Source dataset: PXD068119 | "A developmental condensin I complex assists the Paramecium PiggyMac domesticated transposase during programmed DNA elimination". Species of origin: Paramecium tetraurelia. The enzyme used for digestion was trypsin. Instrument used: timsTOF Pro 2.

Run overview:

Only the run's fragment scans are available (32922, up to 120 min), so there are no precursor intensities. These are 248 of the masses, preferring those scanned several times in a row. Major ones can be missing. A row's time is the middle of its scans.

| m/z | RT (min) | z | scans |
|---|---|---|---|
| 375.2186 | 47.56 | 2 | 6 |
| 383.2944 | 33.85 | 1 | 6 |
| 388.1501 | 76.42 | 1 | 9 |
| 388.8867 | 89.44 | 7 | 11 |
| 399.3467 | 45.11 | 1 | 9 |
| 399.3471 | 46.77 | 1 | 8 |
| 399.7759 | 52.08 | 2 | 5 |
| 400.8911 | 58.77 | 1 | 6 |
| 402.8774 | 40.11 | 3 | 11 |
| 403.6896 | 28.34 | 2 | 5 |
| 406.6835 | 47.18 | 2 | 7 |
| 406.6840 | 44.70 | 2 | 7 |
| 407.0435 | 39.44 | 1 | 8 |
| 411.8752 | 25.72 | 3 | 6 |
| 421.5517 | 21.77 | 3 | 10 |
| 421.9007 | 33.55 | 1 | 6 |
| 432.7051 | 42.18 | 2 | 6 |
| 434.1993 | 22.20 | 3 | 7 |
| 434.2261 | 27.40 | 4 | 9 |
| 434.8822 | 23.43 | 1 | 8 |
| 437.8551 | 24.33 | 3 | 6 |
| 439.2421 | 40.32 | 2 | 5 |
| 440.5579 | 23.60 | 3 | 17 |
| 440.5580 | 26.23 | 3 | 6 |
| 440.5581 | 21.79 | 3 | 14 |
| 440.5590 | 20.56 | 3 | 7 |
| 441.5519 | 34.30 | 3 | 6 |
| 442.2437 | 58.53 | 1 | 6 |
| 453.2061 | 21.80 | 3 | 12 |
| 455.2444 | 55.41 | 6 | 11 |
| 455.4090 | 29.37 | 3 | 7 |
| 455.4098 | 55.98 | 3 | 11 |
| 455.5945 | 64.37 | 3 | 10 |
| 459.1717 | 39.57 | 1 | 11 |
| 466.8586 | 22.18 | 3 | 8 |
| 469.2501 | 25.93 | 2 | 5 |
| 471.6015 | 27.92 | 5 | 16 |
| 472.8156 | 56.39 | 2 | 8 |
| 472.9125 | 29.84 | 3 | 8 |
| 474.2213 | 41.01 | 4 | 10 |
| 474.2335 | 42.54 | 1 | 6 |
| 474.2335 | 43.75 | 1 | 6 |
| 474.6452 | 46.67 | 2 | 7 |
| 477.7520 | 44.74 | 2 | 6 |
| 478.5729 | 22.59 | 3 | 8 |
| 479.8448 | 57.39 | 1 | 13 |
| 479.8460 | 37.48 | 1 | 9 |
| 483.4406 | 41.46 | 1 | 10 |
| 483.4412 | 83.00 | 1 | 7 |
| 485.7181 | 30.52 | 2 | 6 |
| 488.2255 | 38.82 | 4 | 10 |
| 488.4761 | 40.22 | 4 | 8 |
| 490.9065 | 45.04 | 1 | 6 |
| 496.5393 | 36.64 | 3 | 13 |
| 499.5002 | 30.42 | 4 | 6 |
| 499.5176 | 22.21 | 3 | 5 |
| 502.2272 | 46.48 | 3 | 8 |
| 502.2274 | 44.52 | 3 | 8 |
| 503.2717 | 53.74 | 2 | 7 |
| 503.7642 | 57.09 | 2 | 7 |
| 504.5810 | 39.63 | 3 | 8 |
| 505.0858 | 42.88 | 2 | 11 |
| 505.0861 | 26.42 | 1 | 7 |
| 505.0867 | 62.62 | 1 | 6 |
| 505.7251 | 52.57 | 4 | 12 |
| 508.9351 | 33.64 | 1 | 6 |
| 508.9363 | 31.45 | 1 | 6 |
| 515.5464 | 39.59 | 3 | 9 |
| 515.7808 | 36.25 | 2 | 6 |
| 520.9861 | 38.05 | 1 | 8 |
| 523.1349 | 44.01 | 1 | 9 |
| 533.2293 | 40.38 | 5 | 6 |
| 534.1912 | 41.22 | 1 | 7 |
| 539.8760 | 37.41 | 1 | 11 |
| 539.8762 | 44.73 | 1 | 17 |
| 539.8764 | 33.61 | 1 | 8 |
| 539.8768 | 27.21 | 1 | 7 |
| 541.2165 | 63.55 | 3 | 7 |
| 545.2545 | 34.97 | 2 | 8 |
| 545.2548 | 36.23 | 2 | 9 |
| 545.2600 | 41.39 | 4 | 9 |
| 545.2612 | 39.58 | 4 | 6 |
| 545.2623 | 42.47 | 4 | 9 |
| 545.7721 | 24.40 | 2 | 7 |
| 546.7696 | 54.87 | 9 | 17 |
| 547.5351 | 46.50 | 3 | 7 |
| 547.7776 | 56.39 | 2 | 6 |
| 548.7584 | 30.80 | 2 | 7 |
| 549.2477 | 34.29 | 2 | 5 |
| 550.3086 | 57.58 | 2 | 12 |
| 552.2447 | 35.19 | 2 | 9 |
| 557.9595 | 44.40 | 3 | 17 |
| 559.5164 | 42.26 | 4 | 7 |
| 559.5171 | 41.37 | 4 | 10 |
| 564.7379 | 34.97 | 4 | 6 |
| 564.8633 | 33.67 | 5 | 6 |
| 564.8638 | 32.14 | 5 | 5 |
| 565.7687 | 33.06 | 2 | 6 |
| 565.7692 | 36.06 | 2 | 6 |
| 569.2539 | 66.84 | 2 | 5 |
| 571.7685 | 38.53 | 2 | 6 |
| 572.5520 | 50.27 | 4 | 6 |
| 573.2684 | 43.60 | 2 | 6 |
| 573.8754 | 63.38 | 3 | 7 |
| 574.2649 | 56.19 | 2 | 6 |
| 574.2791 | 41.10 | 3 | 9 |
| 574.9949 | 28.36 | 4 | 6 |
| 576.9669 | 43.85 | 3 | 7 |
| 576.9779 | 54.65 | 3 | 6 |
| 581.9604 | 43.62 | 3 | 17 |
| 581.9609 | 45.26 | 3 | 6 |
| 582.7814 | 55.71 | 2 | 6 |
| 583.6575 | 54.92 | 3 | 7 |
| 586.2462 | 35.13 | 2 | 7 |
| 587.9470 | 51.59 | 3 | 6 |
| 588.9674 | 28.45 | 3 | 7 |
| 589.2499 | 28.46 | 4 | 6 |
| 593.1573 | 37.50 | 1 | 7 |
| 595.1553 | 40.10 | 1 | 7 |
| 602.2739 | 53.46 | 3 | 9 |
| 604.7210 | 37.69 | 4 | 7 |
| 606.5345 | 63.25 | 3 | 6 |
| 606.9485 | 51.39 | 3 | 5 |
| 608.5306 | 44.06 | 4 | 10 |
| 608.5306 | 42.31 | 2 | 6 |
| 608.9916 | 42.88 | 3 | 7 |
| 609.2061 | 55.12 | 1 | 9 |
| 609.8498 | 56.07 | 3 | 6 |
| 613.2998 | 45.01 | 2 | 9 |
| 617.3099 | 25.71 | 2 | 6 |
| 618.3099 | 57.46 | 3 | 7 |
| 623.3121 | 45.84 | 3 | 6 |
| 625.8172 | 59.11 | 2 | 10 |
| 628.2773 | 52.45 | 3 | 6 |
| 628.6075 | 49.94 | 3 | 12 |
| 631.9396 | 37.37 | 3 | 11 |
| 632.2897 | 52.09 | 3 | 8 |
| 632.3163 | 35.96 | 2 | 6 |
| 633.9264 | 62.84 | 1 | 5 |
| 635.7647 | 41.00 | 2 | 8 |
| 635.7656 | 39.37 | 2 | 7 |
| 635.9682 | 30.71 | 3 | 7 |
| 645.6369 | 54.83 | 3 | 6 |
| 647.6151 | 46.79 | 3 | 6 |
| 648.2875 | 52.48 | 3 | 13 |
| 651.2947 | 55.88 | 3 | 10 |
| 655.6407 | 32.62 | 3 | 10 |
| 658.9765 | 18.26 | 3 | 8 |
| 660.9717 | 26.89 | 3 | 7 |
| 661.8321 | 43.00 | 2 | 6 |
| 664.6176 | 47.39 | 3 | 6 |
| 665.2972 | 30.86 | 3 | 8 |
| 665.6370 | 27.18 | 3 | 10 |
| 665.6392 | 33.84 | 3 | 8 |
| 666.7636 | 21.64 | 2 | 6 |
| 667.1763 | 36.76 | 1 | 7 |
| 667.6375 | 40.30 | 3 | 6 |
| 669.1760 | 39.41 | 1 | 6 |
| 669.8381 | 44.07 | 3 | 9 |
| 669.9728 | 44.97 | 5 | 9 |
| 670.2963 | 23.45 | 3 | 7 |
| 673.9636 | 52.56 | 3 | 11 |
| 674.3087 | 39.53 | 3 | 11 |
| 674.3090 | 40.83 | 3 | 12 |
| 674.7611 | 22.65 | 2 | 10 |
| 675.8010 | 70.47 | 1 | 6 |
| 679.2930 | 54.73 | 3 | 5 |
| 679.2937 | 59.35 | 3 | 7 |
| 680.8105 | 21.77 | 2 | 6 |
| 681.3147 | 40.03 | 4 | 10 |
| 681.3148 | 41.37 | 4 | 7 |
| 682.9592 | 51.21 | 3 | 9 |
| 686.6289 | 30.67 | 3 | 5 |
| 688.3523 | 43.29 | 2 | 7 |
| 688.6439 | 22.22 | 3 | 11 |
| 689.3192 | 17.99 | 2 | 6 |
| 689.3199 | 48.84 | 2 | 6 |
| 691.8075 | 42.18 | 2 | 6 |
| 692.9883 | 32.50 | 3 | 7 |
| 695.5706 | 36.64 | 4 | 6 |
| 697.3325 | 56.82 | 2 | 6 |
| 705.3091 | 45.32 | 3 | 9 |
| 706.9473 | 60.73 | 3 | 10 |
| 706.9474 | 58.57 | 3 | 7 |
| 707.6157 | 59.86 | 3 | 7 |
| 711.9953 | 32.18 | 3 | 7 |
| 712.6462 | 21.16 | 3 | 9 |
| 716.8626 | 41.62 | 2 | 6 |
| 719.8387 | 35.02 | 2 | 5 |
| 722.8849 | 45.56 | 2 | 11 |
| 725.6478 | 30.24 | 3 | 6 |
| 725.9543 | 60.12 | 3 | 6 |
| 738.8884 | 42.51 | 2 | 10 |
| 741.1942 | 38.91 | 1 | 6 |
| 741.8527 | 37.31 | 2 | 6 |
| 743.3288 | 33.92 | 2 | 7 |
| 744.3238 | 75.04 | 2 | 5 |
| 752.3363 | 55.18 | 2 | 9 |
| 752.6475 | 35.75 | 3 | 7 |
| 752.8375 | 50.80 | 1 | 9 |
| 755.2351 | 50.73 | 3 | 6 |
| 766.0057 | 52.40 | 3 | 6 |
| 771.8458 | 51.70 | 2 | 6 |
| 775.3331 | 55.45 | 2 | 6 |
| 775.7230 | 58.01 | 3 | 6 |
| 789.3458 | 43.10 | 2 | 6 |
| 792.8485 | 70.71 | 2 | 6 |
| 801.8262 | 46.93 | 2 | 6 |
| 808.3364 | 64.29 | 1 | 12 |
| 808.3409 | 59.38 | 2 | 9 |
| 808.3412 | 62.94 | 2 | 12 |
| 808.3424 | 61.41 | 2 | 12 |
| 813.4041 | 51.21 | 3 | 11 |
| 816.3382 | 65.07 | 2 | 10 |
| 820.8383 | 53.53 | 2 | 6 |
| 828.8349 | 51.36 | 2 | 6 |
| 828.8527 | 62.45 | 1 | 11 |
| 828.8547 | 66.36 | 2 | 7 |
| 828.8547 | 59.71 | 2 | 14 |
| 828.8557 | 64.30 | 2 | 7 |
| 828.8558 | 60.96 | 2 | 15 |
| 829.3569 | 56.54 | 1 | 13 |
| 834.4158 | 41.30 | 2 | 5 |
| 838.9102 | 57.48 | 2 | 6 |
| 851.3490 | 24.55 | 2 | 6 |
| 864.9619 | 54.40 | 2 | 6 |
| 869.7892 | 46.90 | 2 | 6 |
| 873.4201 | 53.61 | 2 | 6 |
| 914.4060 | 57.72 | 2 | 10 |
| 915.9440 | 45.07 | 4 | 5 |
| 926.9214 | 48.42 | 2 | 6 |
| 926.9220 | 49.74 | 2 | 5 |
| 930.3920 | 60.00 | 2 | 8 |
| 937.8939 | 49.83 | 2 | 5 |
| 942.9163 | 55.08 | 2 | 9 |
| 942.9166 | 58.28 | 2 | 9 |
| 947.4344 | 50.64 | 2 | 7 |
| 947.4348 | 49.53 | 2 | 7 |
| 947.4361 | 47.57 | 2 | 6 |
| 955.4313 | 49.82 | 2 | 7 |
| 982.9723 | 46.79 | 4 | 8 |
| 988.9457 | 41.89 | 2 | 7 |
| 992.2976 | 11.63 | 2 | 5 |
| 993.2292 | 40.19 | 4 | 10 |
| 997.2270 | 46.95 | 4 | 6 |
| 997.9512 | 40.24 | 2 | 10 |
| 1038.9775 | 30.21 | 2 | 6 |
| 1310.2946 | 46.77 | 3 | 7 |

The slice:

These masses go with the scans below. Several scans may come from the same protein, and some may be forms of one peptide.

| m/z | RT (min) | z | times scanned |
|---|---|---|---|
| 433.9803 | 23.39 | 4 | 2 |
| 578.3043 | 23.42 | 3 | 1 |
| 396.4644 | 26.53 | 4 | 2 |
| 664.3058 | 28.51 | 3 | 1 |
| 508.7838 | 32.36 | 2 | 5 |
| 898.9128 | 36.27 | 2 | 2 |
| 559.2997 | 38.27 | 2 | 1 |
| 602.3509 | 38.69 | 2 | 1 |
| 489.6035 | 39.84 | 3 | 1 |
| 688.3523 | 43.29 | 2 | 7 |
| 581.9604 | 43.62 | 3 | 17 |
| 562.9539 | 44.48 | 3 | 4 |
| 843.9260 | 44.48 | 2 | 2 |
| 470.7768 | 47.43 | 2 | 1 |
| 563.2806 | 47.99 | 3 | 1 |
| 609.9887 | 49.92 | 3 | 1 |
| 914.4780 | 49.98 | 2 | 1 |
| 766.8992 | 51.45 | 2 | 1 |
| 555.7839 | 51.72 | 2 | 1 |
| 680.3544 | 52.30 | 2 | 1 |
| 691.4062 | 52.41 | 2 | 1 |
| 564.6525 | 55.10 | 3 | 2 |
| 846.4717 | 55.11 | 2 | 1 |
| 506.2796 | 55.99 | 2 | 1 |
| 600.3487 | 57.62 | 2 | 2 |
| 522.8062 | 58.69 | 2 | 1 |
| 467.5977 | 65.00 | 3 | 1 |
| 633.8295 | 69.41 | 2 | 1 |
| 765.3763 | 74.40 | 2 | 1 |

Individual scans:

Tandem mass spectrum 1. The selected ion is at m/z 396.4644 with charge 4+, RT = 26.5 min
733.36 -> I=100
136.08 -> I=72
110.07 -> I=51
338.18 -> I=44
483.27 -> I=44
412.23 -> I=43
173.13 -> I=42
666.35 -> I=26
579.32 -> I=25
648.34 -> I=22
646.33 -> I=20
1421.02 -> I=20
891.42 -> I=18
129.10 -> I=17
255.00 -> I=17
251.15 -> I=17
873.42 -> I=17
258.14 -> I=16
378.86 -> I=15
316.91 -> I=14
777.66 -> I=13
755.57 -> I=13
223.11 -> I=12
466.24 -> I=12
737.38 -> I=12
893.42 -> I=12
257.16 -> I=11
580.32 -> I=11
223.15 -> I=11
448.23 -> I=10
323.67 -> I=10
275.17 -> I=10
Assigned peaks: 733.36 (y_6), 136.08 (Imm-Y), 110.07 (Imm-H), 338.18 (internal-SLH), 483.27 (y_4), 412.23 (y_3), 173.13 (a_2), 646.33 (y_5), 891.42 (y_8), 129.10 (y_1-H2O), 251.15 (internal-LH), 873.42 (y_8-H2O), 258.14 (y_2-NH3), 466.24 (y_4-NH3), 257.16 (y_2-H2O), 223.15 (internal-LH-CO), 323.67 (y_5²⁺), 275.17 (y_2)
Call: LSLHIQSASYAHQK 90%
From: Uncharacterized protein (GSPATT00001876001, A0D718)

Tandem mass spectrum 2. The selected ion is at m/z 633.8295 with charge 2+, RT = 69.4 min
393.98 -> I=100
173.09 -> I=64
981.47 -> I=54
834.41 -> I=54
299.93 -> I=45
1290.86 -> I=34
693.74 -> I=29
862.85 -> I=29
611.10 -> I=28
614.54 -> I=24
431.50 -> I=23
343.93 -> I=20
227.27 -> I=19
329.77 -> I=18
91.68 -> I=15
Assigned peaks: 173.09 (b_2), 981.47 (y_8), 834.41 (y_7)
Call: TALFC(cam)LSDIAR 90%
From: Importin N-terminal domain-containing protein (GSPATT00032536001, A0BVW7)

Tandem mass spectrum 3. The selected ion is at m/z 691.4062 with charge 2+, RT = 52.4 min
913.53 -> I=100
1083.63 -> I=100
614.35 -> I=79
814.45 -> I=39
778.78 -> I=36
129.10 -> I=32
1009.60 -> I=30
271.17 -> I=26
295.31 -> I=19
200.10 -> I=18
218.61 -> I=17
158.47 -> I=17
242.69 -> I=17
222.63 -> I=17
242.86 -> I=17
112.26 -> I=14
Assigned peaks: 913.53 (y_8), 1083.63 (y_10), 614.35 (y_5), 129.10 (y_1-H2O), 1009.60 (y_9-NH3), 200.10 (b_3)
Call: AAGVGIVVTPEQIK 90%
From: glutamine--tRNA ligase (GSPATT00032125001, A0BTM6)

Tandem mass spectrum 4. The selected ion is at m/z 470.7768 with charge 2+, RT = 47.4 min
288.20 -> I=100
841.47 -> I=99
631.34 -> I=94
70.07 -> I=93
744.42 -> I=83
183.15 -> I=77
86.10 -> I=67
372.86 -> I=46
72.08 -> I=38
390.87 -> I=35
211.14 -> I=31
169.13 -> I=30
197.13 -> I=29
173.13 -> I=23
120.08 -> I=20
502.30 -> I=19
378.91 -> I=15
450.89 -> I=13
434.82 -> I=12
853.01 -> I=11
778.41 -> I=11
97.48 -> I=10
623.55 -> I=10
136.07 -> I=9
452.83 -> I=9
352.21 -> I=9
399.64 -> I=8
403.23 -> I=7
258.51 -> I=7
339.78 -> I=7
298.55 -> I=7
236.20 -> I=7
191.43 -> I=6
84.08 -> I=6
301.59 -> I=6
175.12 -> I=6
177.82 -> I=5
Assigned peaks: 288.20 (y_2), 841.47 (y_7), 70.07 (Imm-P), 744.42 (y_6), 86.10 (Imm-L/I), 72.08 (Imm-V), 169.13 (a_2), 197.13 (b_2), 502.30 (y_4), 403.23 (y_3), 175.12 (y_1)
Call: VPELVDLR 50%; or VEPLVDLR 20%; or another sequence or form 30%
Two adjacent residues could be the other way round.

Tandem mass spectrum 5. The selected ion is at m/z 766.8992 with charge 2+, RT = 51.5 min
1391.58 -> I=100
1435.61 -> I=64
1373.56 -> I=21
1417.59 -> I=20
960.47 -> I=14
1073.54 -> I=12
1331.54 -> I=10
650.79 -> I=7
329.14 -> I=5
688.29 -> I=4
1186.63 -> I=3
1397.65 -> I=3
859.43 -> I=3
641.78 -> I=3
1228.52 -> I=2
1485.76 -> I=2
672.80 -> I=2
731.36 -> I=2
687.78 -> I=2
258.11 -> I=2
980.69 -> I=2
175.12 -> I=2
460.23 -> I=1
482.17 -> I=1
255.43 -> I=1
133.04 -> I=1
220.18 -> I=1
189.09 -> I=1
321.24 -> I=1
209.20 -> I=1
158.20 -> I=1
Assigned peaks: 960.47 (y_8), 1073.54 (y_9), 329.14 (b_4-H2O), 1186.63 (y_10), 859.43 (y_7), 731.36 (y_6), 258.11 (b_3-H2O), 175.12 (y_1), 460.23 (b_5), 189.09 (b_2)
Call: STSALLTQIDEAQR 90%
From: Uncharacterized protein (GSPATT00031027001, A0BQI1)

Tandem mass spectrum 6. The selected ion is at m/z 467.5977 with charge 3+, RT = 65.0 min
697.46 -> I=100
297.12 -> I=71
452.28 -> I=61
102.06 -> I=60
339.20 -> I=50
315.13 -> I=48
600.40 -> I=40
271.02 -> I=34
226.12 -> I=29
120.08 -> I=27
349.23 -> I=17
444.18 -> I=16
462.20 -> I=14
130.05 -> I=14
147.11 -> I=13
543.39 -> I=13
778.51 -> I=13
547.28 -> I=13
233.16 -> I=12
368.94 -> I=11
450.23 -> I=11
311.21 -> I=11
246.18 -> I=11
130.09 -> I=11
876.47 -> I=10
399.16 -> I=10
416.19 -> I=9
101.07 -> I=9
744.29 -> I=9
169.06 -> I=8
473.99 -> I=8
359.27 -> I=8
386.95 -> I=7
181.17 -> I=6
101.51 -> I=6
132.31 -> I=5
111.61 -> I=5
Assigned peaks: 697.46 (y_7), 297.12 (b_3-H2O), 452.28 (internal-PGALI), 102.06 (a_1), 339.20 (internal-PGAL), 315.13 (b_3), 600.40 (y_6), 226.12 (internal-PGA), 120.08 (Imm-F), 349.23 (y_7²⁺), 444.18 (b_4-H2O), 462.20 (b_4), 147.11 (y_1), 543.39 (y_5), 246.18 (y_2), 130.09 (y_1-NH3), 101.07 (Imm-Q), 169.06 (b_2-H2O), 359.27 (y_3)
Call: EGQFIEPGALIVK 99%
From: Uncharacterized protein (GSPATT00001876001, A0D718)

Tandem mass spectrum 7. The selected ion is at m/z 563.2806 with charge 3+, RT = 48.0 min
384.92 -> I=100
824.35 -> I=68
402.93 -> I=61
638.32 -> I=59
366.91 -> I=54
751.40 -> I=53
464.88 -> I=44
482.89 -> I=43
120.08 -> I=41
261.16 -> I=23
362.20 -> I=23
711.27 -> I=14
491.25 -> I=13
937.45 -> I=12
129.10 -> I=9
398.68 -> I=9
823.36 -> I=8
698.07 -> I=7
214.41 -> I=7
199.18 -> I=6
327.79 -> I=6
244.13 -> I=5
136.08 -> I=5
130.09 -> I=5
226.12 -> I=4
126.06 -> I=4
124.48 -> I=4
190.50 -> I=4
Assigned peaks: 824.35 (b_7), 638.32 (y_5), 751.40 (y_6), 120.08 (Imm-F), 261.16 (y_2), 362.20 (y_3), 711.27 (b_6), 491.25 (y_4), 937.45 (b_8), 129.10 (y_1-H2O), 244.13 (y_2-NH3), 130.09 (y_1-NH3)
Call: SQEHNN(deam)LLIFETNK 40%; or SQEHN(deam)NLLIFETNK 30%; or SQ(deam)EHNNLLIFETNK 25%
Same sequence; the site is what is uncertain.
From: Uncharacterized protein (GSPATT00001876001, A0D718)

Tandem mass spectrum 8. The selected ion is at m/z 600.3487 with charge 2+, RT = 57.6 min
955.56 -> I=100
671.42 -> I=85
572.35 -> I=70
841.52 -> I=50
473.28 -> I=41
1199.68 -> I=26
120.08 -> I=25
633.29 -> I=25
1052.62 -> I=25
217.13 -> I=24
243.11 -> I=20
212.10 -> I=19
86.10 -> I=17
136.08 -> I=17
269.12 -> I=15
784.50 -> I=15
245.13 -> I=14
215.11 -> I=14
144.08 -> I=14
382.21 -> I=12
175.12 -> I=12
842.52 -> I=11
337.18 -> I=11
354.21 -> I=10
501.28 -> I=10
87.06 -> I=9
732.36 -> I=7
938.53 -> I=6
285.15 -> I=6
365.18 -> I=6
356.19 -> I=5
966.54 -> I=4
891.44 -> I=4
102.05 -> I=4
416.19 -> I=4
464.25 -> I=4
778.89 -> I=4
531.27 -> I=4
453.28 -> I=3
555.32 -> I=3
Assigned peaks: 955.56 (y_9), 671.42 (y_6), 572.35 (y_5), 841.52 (y_8), 473.28 (y_4), 1199.68 (parent), 120.08 (Imm-F), 1052.62 (y_10), 217.13 (a_2), 212.10 (internal-PN), 86.10 (Imm-L/I), 269.12 (internal-PNG), 784.50 (y_7), 245.13 (b_2), 382.21 (internal-PNGL), 175.12 (y_1), 87.06 (Imm-N), 938.53 (y_9-NH3), 285.15 (internal-NGL), 416.19 (b_4), 555.32 (y_5-NH3)
Call: FPNGLVVGIQR 99%
From: 60S ribosomal protein L27 (GSPATT00006327001, A0C4W1)

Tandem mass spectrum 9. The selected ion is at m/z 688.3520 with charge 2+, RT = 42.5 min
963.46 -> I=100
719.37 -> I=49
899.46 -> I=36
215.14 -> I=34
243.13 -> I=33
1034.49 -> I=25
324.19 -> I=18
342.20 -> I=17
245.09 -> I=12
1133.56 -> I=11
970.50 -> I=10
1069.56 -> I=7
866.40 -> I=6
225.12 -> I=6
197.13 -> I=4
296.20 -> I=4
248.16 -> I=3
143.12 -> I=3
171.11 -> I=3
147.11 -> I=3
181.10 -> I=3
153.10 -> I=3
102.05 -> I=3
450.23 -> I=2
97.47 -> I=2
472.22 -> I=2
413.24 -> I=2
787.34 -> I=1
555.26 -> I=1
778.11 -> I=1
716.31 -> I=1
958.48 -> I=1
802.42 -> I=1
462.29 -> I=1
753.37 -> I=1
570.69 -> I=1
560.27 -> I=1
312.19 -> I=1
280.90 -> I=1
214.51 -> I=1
Assigned peaks: 963.46 (y_8), 719.37 (y_6), 899.46 (y_8-CH4SO), 215.14 (a_2), 243.13 (b_2), 1034.49 (y_9), 324.19 (b_3-H2O), 342.20 (b_3), 245.09 (internal-PM(ox)), 1133.56 (y_10), 970.50 (y_9-CH4SO), 866.40 (y_7), 225.12 (b_2-H2O), 248.16 (y_2), 143.12 (internal-VA-CO), 171.11 (internal-VA), 147.11 (y_1), 102.05 (a_1), 472.22 (internal-PC(cam)TL), 413.24 (b_4), 716.31 (internal-PM(ox)PC(cam)TL), 462.29 (y_4)
Call: EIVAPM(ox)PC(cam)TLTK 99%
From: Uncharacterized protein (GSPATT00001876001, A0D718)

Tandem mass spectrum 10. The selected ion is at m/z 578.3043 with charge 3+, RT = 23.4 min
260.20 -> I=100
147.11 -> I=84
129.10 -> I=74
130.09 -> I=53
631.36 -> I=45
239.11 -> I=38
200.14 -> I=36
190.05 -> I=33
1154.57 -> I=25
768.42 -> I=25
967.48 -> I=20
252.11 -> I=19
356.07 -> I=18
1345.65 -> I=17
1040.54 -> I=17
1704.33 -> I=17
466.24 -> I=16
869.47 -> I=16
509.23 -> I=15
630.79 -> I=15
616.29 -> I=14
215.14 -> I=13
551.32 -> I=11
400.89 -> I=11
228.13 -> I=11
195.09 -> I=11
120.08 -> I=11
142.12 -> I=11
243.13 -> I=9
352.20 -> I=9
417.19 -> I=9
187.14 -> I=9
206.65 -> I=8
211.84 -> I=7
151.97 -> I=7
Assigned peaks: 260.20 (y_2), 147.11 (y_1), 129.10 (y_1-H2O), 130.09 (y_1-NH3), 631.36 (y_5), 239.11 (internal-TH), 200.14 (internal-NI-CO), 1154.57 (y_10), 768.42 (y_6), 252.11 (internal-HN), 1040.54 (y_9), 466.24 (b_4), 869.47 (y_7), 616.29 (b_11²⁺), 215.14 (b_2), 228.13 (internal-NI), 243.13 (internal-EL), 352.20 (b_3), 187.14 (a_2)
Call: ITHNINGNTHELEIK 99%
From: Uncharacterized protein (GSPATT00001876001, A0D718)

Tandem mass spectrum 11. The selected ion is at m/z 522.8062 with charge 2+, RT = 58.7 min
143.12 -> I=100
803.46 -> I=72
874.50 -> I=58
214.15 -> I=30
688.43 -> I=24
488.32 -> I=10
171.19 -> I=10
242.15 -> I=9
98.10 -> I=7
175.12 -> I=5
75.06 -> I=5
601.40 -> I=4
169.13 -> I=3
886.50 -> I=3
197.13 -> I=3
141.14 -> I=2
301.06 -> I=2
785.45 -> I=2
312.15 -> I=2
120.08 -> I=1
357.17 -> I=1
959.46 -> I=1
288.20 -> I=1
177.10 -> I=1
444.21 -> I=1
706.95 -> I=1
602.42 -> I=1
Assigned peaks: 803.46 (y_7), 214.15 (a_2), 688.43 (y_6), 488.32 (y_4), 242.15 (b_2), 175.12 (y_1), 785.45 (y_7-H2O), 357.17 (b_3), 288.20 (y_2)
Call: QLDISTVLR 40%; or QLDISTVIR 40%; or QLDSITVLR 20%
From: Cyclin N-terminal domain-containing protein (GSPATT00010605001, A0CUD8), if the peptide is right

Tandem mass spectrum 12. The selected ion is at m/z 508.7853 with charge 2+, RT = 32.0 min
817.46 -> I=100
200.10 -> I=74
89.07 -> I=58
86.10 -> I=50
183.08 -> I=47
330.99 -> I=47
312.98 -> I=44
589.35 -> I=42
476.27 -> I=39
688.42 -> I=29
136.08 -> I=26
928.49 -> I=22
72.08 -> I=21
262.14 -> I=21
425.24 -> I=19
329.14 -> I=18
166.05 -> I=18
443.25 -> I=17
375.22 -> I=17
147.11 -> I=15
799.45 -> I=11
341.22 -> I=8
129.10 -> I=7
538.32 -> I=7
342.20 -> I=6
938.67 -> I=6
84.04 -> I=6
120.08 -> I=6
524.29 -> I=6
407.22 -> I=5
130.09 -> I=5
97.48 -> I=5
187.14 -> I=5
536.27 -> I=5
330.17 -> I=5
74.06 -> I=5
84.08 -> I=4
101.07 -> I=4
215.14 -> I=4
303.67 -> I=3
Assigned peaks: 817.46 (y_7), 200.10 (b_2), 86.10 (Imm-L/I), 183.08 (b_2-NH3), 589.35 (y_5), 476.27 (y_4), 688.42 (y_6), 928.49 (y_8-NH3), 72.08 (Imm-V), 262.14 (y_2), 329.14 (b_3), 443.25 (internal-EVLT), 375.22 (y_3), 147.11 (y_1), 799.45 (y_7-H2O), 129.10 (y_1-H2O), 342.20 (internal-EVL), 84.04 (Imm-E-H2O), 130.09 (y_1-NH3), 187.14 (internal-LT-CO), 330.17 (internal-TID), 74.06 (Imm-T), 84.08 (Imm-K-NH3), 101.07 (Imm-Q), 215.14 (internal-LT)
Call: AQEVLTIDK 99%
From: Uncharacterized protein (GSPATT00013589001, A0D525)

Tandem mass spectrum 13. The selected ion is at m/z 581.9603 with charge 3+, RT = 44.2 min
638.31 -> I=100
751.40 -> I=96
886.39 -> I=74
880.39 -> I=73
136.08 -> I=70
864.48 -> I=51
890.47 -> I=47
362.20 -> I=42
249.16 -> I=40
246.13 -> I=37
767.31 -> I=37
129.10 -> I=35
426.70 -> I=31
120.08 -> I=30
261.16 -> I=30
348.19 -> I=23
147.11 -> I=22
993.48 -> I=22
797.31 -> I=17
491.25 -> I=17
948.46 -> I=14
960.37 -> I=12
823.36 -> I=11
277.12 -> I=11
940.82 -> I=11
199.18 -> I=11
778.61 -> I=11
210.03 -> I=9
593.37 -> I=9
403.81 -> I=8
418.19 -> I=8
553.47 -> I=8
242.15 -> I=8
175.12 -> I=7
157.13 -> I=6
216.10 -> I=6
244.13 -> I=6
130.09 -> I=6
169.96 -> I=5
Assigned peaks: 638.31 (y_5), 751.40 (y_6), 880.39 (b_7), 864.48 (y_7), 362.20 (y_3), 246.13 (y_4²⁺), 767.31 (b_6), 129.10 (y_1-H2O), 120.08 (Imm-F), 261.16 (y_2), 147.11 (y_1), 993.48 (b_8), 491.25 (y_4), 277.12 (internal-FE), 216.10 (b_2), 244.13 (y_2-NH3), 130.09 (y_1-NH3)
Call: SQEH(cam)NNLLIFETNK 40%; or SQE(cam)HNNLLIFETNK 25%; or (cam)-SQEHNNLLIFETNK 5%; or another sequence or form 30%
Same sequence; the site is what is uncertain.
From: Uncharacterized protein (GSPATT00001876001, A0D718), if the peptide is right

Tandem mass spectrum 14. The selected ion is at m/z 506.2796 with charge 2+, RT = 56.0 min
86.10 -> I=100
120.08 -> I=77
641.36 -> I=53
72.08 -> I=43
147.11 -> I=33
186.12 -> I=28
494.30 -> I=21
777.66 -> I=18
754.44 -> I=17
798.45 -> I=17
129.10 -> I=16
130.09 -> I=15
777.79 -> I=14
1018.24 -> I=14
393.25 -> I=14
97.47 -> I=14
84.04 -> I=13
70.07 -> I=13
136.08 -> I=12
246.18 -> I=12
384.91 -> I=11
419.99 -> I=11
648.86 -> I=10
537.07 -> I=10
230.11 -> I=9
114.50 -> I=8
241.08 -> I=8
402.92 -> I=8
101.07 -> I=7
Assigned peaks: 86.10 (Imm-L/I), 120.08 (Imm-F), 641.36 (y_5), 72.08 (Imm-V), 147.11 (y_1), 494.30 (y_4), 754.44 (y_6), 129.10 (y_1-H2O), 130.09 (y_1-NH3), 393.25 (y_3), 84.04 (Imm-E-H2O), 246.18 (y_2), 230.11 (a_2), 241.08 (b_2-NH3), 101.07 (a_1)
Call: QEIFTFVK 99%
From: Importin N-terminal domain-containing protein (GSPATT00032536001, A0BVW7)

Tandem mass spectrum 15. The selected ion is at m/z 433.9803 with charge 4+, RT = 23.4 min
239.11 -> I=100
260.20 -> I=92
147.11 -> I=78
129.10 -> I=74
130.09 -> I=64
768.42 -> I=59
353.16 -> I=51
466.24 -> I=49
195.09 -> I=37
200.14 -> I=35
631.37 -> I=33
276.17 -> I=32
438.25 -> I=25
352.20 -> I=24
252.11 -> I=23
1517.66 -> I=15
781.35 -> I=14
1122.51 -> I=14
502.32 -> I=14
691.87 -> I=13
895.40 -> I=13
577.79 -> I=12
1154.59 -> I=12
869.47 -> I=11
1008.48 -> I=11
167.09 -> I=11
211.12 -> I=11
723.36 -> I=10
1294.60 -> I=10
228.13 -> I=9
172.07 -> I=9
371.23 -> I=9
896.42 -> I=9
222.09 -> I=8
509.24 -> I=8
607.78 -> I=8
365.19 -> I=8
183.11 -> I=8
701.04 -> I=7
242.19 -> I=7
The same neutral mass as scan 10, in a different charge state and at about the same time. Recurring here: scan 10's b_3, b_4, y_1, y_2, y_5, y_6, y_7 and y_10.
Assigned peaks: 239.11 (internal-TH), 260.20 (y_2), 147.11 (y_1), 129.10 (y_1-H2O), 130.09 (y_1-NH3), 768.42 (y_6), 353.16 (internal-THN), 466.24 (b_4), 200.14 (internal-NI-CO), 631.37 (y_5), 438.25 (a_4), 352.20 (b_3), 252.11 (internal-HN), 502.32 (y_4), 577.79 (y_10²⁺), 1154.59 (y_10), 869.47 (y_7), 211.12 (internal-TH-CO), 228.13 (internal-NI), 172.07 (internal-NG), 371.23 (y_3-H2O), 509.24 (internal-HELE), 607.78 (b_11-NH3²⁺), 365.19 (internal-HNI), 242.19 (y_2-H2O)
Call: ITHNINGNTHELEIK 99%
From: Uncharacterized protein (GSPATT00001876001, A0D718)

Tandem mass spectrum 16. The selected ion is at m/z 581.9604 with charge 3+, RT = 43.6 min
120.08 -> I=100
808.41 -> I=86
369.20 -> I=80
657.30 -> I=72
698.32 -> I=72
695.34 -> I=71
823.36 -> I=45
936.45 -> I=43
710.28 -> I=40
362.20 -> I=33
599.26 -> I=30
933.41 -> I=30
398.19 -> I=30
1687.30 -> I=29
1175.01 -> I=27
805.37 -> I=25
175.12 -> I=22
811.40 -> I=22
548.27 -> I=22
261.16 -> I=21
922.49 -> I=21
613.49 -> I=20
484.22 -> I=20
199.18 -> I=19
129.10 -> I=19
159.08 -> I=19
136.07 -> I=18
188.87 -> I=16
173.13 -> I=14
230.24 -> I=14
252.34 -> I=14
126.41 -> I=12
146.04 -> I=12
Assigned peaks: 120.08 (Imm-F), 808.41 (y_6), 695.34 (y_5), 823.36 (b_7), 936.45 (b_8), 710.28 (b_6), 362.20 (y_3), 805.37 (b_7-H2O), 548.27 (y_4), 261.16 (y_2), 129.10 (y_1-H2O)
Call: SQEHNNLLIFE(cam)TNK 90%
From: Uncharacterized protein (GSPATT00001876001, A0D718)

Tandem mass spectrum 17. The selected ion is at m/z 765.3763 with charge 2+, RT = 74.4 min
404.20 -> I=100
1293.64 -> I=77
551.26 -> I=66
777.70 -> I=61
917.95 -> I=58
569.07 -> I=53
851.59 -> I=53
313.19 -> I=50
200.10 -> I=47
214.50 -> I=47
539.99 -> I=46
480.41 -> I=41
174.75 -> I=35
Assigned peaks: 404.20 (y_3), 551.26 (y_4), 313.19 (b_4), 200.10 (b_3)
Call: AAGLIGDAYFFPC(cam)K 90%
From: Lysozyme (GSPATT00008888001, A0CNS9)

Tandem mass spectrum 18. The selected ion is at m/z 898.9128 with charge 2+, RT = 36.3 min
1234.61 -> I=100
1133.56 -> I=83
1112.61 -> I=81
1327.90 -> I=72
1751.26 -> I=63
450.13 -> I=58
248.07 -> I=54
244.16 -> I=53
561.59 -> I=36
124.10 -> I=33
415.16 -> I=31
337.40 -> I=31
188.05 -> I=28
Assigned peaks: 1234.61 (y_11), 1133.56 (y_10), 450.13 (b_4), 248.07 (b_2), 244.16 (y_2)
Call: SC(cam)SDITTQAQC(cam)TSLPK 90%
From: Chromosome undetermined scaffold_87, whole genome shotgun sequence (GSPATT00025147001, Q6QF61)

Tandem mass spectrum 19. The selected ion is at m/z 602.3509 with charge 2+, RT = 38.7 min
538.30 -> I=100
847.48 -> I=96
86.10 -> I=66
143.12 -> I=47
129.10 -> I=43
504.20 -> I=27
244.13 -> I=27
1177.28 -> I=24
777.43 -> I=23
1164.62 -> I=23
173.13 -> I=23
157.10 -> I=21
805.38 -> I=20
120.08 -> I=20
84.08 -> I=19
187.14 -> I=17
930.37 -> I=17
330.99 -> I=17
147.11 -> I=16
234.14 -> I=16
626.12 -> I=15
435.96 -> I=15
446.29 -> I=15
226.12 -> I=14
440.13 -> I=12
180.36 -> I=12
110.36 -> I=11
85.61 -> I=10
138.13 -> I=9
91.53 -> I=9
Assigned peaks: 847.48 (y_8), 86.10 (Imm-L/I), 129.10 (a_2), 244.13 (b_3), 157.10 (b_2), 84.08 (Imm-K-NH3), 147.11 (y_1), 234.14 (y_2), 446.29 (y_4), 226.12 (b_3-H2O)
Call: VGSINSTVLVSK 99%
From: Uncharacterized protein (GSPATT00014032001, A0D7P8)

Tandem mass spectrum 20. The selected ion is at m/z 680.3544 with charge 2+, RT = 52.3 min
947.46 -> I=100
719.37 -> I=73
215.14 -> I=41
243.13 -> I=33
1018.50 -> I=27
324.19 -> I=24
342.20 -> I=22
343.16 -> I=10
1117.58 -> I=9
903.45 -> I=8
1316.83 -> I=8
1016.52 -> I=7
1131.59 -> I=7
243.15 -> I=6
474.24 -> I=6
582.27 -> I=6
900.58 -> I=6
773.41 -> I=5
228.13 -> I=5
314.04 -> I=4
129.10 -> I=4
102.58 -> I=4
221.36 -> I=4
Against scan 9, this peptide measures about 16.00 Da lighter. Recurring here: that scan's b_2, b_3 and y_6. Shifted by that mass: scan 9's y_8 to 947.46, y_9 to 1018.50, y_10 to 1117.58.
Assigned peaks: 947.46 (y_8), 719.37 (y_6), 215.14 (a_2), 243.13 (b_2), 1018.50 (y_9), 324.19 (b_3-H2O), 342.20 (b_3), 1117.58 (y_10), 474.24 (y_8²⁺), 129.10 (y_1-H2O)
Call: EIVAPMPC(cam)TLTK 90%
From: Uncharacterized protein (GSPATT00001876001, A0D718)

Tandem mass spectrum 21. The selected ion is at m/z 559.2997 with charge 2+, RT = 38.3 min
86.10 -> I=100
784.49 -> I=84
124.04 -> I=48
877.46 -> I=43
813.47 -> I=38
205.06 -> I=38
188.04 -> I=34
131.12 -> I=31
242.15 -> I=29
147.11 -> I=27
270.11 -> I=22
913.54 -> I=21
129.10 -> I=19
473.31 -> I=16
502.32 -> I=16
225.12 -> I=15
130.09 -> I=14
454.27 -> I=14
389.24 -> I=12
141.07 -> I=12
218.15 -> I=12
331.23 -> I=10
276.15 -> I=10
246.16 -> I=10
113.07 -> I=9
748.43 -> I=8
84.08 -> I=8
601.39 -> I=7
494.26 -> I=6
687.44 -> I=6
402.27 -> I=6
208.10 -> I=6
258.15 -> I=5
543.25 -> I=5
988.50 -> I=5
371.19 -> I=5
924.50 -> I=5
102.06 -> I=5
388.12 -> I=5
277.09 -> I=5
Assigned peaks: 86.10 (Imm-L/I), 784.49 (y_8), 205.06 (b_2), 147.11 (y_1), 270.11 (b_3-CH4SO), 913.54 (y_9), 129.10 (y_1-H2O), 473.31 (y_5), 130.09 (y_1-NH3), 454.27 (internal-PTIAA), 141.07 (b_2-CH4SO), 218.15 (y_2), 331.23 (y_3), 84.08 (Imm-K-NH3), 687.44 (y_7), 402.27 (y_4), 102.06 (Imm-E), 277.09 (internal-M(ox)E)
Call: GM(ox)EPTIAAIAK 99%
From: Chromosome undetermined scaffold_13, whole genome shotgun sequence (GSPATT00005547001, A0BUT4)

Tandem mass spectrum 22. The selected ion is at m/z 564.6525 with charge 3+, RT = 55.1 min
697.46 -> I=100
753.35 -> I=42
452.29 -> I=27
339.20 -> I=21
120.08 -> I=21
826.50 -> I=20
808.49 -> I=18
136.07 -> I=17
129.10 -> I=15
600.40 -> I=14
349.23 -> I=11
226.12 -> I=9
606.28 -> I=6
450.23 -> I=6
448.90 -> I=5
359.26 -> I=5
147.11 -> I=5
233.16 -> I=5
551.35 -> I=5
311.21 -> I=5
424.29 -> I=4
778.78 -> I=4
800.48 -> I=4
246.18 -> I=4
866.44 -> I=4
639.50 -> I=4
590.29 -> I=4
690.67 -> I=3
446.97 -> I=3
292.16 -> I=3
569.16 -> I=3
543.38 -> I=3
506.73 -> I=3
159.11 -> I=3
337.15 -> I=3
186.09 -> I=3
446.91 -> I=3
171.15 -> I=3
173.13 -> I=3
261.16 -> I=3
Relative to scan 6, the neutral mass is about 291.16 Da heavier. The peaks in common include that scan's y_1, y_2, y_3, y_5, y_6, y_7 and y_7²⁺. Shifted by that mass: scan 6's b_3 to 606.28 (b_5 here), b_4 to 753.35 (b_6 here).
Assigned peaks: 697.46 (y_7), 753.35 (b_6), 452.29 (internal-PGALI), 339.20 (internal-PGAL), 120.08 (Imm-F), 826.50 (y_8), 808.49 (y_8-H2O), 136.07 (Imm-Y), 129.10 (y_1-H2O), 600.40 (y_6), 349.23 (y_7²⁺), 226.12 (internal-PGA), 606.28 (b_5), 359.26 (y_3), 147.11 (y_1), 233.16 (internal-FI-CO), 246.18 (y_2), 866.44 (b_7), 292.16 (b_2), 543.38 (y_5), 186.09 (internal-GQ), 261.16 (internal-FI)
Call: YKEGQFIEPGALIVK 99%
From: Uncharacterized protein (GSPATT00001876001, A0D718)

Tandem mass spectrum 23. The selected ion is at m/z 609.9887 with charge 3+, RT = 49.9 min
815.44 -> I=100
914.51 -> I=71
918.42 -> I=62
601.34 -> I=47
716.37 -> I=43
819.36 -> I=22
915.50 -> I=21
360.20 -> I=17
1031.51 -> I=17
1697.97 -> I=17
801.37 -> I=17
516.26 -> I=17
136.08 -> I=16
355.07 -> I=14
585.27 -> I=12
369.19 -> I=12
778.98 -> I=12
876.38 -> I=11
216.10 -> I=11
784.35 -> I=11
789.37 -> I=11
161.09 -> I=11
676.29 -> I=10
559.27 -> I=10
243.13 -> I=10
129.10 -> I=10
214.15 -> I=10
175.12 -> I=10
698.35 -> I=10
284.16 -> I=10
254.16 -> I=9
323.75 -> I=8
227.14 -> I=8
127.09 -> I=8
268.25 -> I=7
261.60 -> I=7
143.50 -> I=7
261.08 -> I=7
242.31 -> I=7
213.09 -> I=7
Assigned peaks: 815.44 (y_7), 914.51 (y_8), 601.34 (y_5), 716.37 (y_6), 360.20 (y_3), 801.37 (b_7), 216.10 (internal-NT), 784.35 (b_7-NH3), 559.27 (b_5), 175.12 (y_1), 698.35 (y_6-H2O)
Call: LNTETNQIVVDQIGQR 99%
From: a variant or close relative of ADF-H domain-containing protein (GSPATT00024905001, A0EA56)

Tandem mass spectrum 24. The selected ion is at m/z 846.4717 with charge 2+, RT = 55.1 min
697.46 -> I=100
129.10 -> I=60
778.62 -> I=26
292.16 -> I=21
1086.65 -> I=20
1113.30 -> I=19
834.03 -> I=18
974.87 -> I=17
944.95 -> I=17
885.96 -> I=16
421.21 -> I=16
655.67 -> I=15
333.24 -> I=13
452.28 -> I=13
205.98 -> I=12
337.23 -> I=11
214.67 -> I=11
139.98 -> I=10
Assigned peaks: 697.46 (y_7), 129.10 (y_1-H2O), 292.16 (b_2), 1086.65 (y_10), 421.21 (b_3)
Call: YKEGQFIEPGALIVK 90%
From: Uncharacterized protein (GSPATT00001876001, A0D718)

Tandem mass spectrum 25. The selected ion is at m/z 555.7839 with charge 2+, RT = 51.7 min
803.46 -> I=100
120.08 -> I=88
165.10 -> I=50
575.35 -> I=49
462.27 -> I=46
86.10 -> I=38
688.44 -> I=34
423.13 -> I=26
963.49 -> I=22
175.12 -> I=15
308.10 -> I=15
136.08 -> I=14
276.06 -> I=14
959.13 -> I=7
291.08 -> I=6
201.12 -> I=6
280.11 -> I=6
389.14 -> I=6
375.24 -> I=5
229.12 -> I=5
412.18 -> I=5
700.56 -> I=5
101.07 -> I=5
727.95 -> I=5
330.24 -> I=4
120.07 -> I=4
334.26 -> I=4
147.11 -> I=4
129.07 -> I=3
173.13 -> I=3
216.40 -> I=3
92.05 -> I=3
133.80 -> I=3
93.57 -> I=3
Assigned peaks: 803.46 (y_7), 120.08 (Imm-F), 575.35 (y_5), 462.27 (y_4), 86.10 (Imm-L/I), 688.44 (y_6), 423.13 (b_3), 963.49 (y_8), 175.12 (y_1), 308.10 (b_2), 276.06 (internal-C(cam)D), 201.12 (internal-IS), 280.11 (a_2), 375.24 (y_3), 229.12 (internal-DL), 173.13 (internal-IS-CO)
Call: FC(cam)DLISVTR 99%
From: glutamine--tRNA ligase (GSPATT00032125001, A0BTM6)

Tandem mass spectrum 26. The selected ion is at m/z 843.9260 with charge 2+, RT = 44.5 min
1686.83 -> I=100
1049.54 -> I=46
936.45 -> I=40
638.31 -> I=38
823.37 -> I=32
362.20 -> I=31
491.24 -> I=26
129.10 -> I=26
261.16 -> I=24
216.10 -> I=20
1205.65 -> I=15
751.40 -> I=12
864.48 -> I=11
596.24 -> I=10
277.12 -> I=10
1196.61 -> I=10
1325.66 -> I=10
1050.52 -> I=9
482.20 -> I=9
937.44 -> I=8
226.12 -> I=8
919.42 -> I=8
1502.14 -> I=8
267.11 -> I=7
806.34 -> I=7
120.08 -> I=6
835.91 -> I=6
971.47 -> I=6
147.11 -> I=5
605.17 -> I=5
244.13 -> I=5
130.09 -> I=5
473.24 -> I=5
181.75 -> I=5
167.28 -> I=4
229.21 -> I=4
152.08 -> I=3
Relative to scan 16, the neutral mass is about 57.02 Da lighter. Shared peaks include scan 16's b_7, b_8, y_2 and y_3. Shifted by that mass: that scan's y_4 to 491.24, y_5 to 638.31, y_6 to 751.40.
Assigned peaks: 1686.83 (parent), 1049.54 (b_9), 936.45 (b_8), 638.31 (y_5), 823.37 (b_7), 362.20 (y_3), 491.24 (y_4), 129.10 (y_1-H2O), 261.16 (y_2), 216.10 (b_2), 1205.65 (y_10), 751.40 (y_6), 864.48 (y_7), 596.24 (b_5), 277.12 (internal-FE), 1196.61 (b_10), 1325.66 (b_11), 482.20 (b_4), 919.42 (b_8-NH3), 267.11 (internal-EH), 806.34 (b_7-NH3), 120.08 (Imm-F), 147.11 (y_1), 244.13 (y_2-NH3), 130.09 (y_1-NH3), 473.24 (y_4-H2O)
Call: SQEHNNLLIFETNK 99%
From: Uncharacterized protein (GSPATT00001876001, A0D718)

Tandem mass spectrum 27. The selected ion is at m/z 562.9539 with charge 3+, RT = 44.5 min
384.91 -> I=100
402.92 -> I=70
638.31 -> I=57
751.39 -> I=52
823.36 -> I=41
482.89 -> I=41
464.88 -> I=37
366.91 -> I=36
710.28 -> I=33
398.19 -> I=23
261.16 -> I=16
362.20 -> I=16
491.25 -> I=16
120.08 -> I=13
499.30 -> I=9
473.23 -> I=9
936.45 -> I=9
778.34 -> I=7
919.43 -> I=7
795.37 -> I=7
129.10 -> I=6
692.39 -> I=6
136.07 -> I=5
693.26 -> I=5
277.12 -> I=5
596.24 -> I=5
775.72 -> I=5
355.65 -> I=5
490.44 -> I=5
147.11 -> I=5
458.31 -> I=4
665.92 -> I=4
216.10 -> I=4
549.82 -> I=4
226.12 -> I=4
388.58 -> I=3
The same neutral mass as scan 26, at another charge and at about the same time. The peaks in common include scan 26's b_7, b_8, y_1, y_2, y_3, y_4, y_5 and y_6.
Assigned peaks: 638.31 (y_5), 751.39 (y_6), 823.36 (b_7), 710.28 (b_6), 261.16 (y_2), 362.20 (y_3), 491.25 (y_4), 120.08 (Imm-F), 473.23 (y_4-H2O), 936.45 (b_8), 919.43 (b_8-NH3), 795.37 (a_7), 129.10 (y_1-H2O), 693.26 (b_6-NH3), 277.12 (internal-FE), 596.24 (b_5), 355.65 (b_6²⁺), 147.11 (y_1), 216.10 (b_2)
Call: SQEHNNLLIFETNK 99%
From: Uncharacterized protein (GSPATT00001876001, A0D718)

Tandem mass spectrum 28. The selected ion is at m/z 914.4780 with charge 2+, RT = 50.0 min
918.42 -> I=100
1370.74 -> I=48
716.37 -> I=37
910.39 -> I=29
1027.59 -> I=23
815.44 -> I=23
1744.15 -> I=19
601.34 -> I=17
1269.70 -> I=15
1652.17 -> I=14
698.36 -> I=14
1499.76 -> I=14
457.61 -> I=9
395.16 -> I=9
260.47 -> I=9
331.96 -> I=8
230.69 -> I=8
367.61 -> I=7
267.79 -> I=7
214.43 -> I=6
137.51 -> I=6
Same neutral mass as scan 23, at another charge and at about the same time. Shared peaks include scan 23's y_5, y_6 and y_7.
Assigned peaks: 1370.74 (y_12), 716.37 (y_6), 1027.59 (y_9), 815.44 (y_7), 601.34 (y_5), 1269.70 (y_11), 698.36 (y_6-H2O), 1499.76 (y_13)
Call: LNTETNQIVVDQIGQR 90%
From: a variant or close relative of ADF-H domain-containing protein (GSPATT00024905001, A0EA56)

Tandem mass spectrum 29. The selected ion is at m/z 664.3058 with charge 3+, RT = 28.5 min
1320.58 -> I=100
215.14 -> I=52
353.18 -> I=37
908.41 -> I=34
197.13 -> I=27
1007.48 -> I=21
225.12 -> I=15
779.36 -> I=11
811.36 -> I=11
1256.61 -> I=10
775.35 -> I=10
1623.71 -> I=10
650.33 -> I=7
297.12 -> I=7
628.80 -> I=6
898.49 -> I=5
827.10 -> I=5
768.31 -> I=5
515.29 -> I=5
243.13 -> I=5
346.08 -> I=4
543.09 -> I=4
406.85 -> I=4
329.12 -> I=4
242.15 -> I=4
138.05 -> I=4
Assigned peaks: 215.14 (a_2), 353.18 (b_3-H2O), 908.41 (y_7), 1007.48 (y_8), 225.12 (b_2-H2O), 779.36 (y_6), 1256.61 (y_11-CH4SO), 775.35 (y_13²⁺), 650.33 (y_5), 515.29 (y_4-CH4SO), 243.13 (b_2), 242.15 (internal-IQ)
Call: EIQANDPSEVEEAEM(ox)RK 90%
From: ADF-H domain-containing protein (GSPATT00024905001, A0EA56)

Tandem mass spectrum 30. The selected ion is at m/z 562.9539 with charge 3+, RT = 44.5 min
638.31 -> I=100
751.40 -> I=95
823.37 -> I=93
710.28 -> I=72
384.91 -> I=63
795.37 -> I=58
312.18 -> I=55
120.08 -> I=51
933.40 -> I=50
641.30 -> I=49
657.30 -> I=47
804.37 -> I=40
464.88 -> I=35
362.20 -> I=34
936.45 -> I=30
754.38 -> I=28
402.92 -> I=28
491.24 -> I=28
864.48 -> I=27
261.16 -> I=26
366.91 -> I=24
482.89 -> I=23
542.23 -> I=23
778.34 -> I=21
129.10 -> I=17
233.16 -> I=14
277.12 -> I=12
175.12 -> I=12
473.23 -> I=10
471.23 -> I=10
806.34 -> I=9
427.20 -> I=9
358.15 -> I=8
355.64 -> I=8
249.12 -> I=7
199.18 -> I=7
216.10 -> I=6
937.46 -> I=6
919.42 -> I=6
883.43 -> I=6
The same precursor as scan 27 and at about the same time. The peaks in common include scan 27's b_6²⁺, b_7, b_8, y_2, y_3, y_4, y_5 and y_6.
Assigned peaks: 638.31 (y_5), 751.40 (y_6), 823.37 (b_7), 710.28 (b_6), 795.37 (a_7), 120.08 (Imm-F), 362.20 (y_3), 936.45 (b_8), 491.24 (y_4), 864.48 (y_7), 261.16 (y_2), 129.10 (y_1-H2O), 277.12 (internal-FE), 473.23 (y_4-H2O), 806.34 (b_7-NH3), 355.64 (b_6²⁺), 249.12 (internal-FE-CO), 216.10 (b_2), 919.42 (b_8-NH3)
Call: SQEHNNLLIFETNK 99%
From: Uncharacterized protein (GSPATT00001876001, A0D718)

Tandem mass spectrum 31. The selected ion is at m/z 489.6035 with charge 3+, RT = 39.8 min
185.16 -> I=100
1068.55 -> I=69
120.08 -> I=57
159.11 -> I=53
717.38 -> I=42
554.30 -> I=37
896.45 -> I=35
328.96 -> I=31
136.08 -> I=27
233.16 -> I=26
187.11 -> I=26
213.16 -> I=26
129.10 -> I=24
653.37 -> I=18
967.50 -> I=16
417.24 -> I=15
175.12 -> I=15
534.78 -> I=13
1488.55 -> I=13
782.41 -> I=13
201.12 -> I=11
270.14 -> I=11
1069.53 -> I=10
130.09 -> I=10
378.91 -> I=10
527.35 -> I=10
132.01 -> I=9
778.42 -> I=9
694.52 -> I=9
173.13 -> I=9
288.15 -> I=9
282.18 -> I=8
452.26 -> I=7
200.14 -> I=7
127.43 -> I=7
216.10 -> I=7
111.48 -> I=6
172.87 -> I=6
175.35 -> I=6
Assigned peaks: 185.16 (a_2), 1068.55 (y_9), 159.11 (internal-SV-CO), 554.30 (y_4), 896.45 (y_7), 187.11 (internal-SV), 213.16 (b_2), 653.37 (y_5), 967.50 (y_8), 417.24 (y_3), 175.12 (y_1), 534.78 (y_9²⁺), 782.41 (y_6), 201.12 (internal-LS), 270.14 (internal-SVT-H2O), 173.13 (internal-LS-CO), 288.15 (internal-SVT), 282.18 (b_3-H2O)
Call: VLSVTANEVHLER 99%
From: glutamine--tRNA ligase (GSPATT00032125001, A0BTM6)

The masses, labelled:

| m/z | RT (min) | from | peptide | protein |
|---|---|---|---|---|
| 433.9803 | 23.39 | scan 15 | ITHNINGNTHELEIK | Uncharacterized protein (A0D718) |
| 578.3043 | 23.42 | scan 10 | ITHNINGNTHELEIK | Uncharacterized protein (A0D718) |
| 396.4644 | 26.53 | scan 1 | LSLHIQSASYAHQK | Uncharacterized protein (A0D718) |
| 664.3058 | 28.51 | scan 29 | EIQANDPSEVEEAEM(ox)RK | ADF-H domain-containing protein (A0EA56) |
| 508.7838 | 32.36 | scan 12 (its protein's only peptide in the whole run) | AQEVLTIDK | Uncharacterized protein (A0D525) (rests on one peptide) |
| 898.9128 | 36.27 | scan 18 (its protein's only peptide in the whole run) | SC(cam)SDITTQAQC(cam)TSLPK | Chromosome undetermined scaffold_87, whole genome shotgun sequence (Q6QF61) (rests on one peptide) |
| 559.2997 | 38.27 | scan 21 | GM(ox)EPTIAAIAK | Chromosome undetermined scaffold_13, whole genome shotgun sequence (A0BUT4) |
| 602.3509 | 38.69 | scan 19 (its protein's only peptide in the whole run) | VGSINSTVLVSK | Uncharacterized protein (A0D7P8) (rests on one peptide) |
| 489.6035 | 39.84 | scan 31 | VLSVTANEVHLER | glutamine--tRNA ligase (A0BTM6) |
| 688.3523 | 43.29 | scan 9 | EIVAPM(ox)PC(cam)TLTK | Uncharacterized protein (A0D718) |
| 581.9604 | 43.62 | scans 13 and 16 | SQEHNNLLIFE(cam)TNK | Uncharacterized protein (A0D718) |
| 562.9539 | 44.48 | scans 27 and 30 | SQEHNNLLIFETNK | Uncharacterized protein (A0D718) |
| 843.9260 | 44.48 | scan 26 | SQEHNNLLIFETNK | Uncharacterized protein (A0D718) |
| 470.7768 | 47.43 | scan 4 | VPELVDLR (uncertain) | - |
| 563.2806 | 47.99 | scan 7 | SQEHNN(deam)LLIFETNK (site uncertain) | Uncharacterized protein (A0D718) |
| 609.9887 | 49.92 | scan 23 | LNTETNQIVVDQIGQR | a variant or close relative of ADF-H domain-containing protein (A0EA56) |
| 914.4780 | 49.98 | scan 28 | LNTETNQIVVDQIGQR | a variant or close relative of ADF-H domain-containing protein (A0EA56) |
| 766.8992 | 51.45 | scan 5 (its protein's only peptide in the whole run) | STSALLTQIDEAQR | Uncharacterized protein (A0BQI1) (rests on one peptide) |
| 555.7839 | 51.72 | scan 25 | FC(cam)DLISVTR | glutamine--tRNA ligase (A0BTM6) |
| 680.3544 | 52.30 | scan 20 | EIVAPMPC(cam)TLTK | Uncharacterized protein (A0D718) |
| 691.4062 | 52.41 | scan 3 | AAGVGIVVTPEQIK | glutamine--tRNA ligase (A0BTM6) |
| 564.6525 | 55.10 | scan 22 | YKEGQFIEPGALIVK | Uncharacterized protein (A0D718) |
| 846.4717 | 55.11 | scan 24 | YKEGQFIEPGALIVK | Uncharacterized protein (A0D718) |
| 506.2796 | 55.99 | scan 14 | QEIFTFVK | Importin N-terminal domain-containing protein (A0BVW7) |
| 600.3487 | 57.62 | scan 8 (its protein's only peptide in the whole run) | FPNGLVVGIQR | 60S ribosomal protein L27 (A0C4W1) (rests on one peptide) |
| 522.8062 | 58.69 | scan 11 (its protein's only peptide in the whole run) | QLDISTVLR (only a guess) | Cyclin N-terminal domain-containing protein (A0CUD8), if the peptide is right (rests on one peptide) |
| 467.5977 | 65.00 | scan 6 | EGQFIEPGALIVK | Uncharacterized protein (A0D718) |
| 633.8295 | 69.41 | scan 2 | TALFC(cam)LSDIAR | Importin N-terminal domain-containing protein (A0BVW7) |
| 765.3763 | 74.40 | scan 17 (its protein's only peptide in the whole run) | AAGLIGDAYFFPC(cam)K | Lysozyme (A0CNS9) (rests on one peptide) |

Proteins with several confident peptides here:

- Scans 1, 6, 7, 9, 10, 15, 16, 20, 22, 24, 26, 27 and 30: 6 peptides of Uncharacterized protein (GSPATT00001876001, A0D718). These scans cover residues 495-508, 512-526, 538-551, 598-609 and 649-663 of its 665 residues. Scan 13 may belong here too.
- Scans 2 and 14: 2 peptides of Importin N-terminal domain-containing protein (GSPATT00032536001, A0BVW7). These scans cover residues 214-221 and 650-660 of its 865 residues.
- Scans 3, 25 and 31: 3 peptides of glutamine--tRNA ligase (GSPATT00032125001, A0BTM6). These scans cover residues 108-121, 524-532 and 637-649 of its 785 residues.
- Scans 23, 28 and 29: 2 peptides of ADF-H domain-containing protein (GSPATT00024905001, A0EA56) or of its close relatives.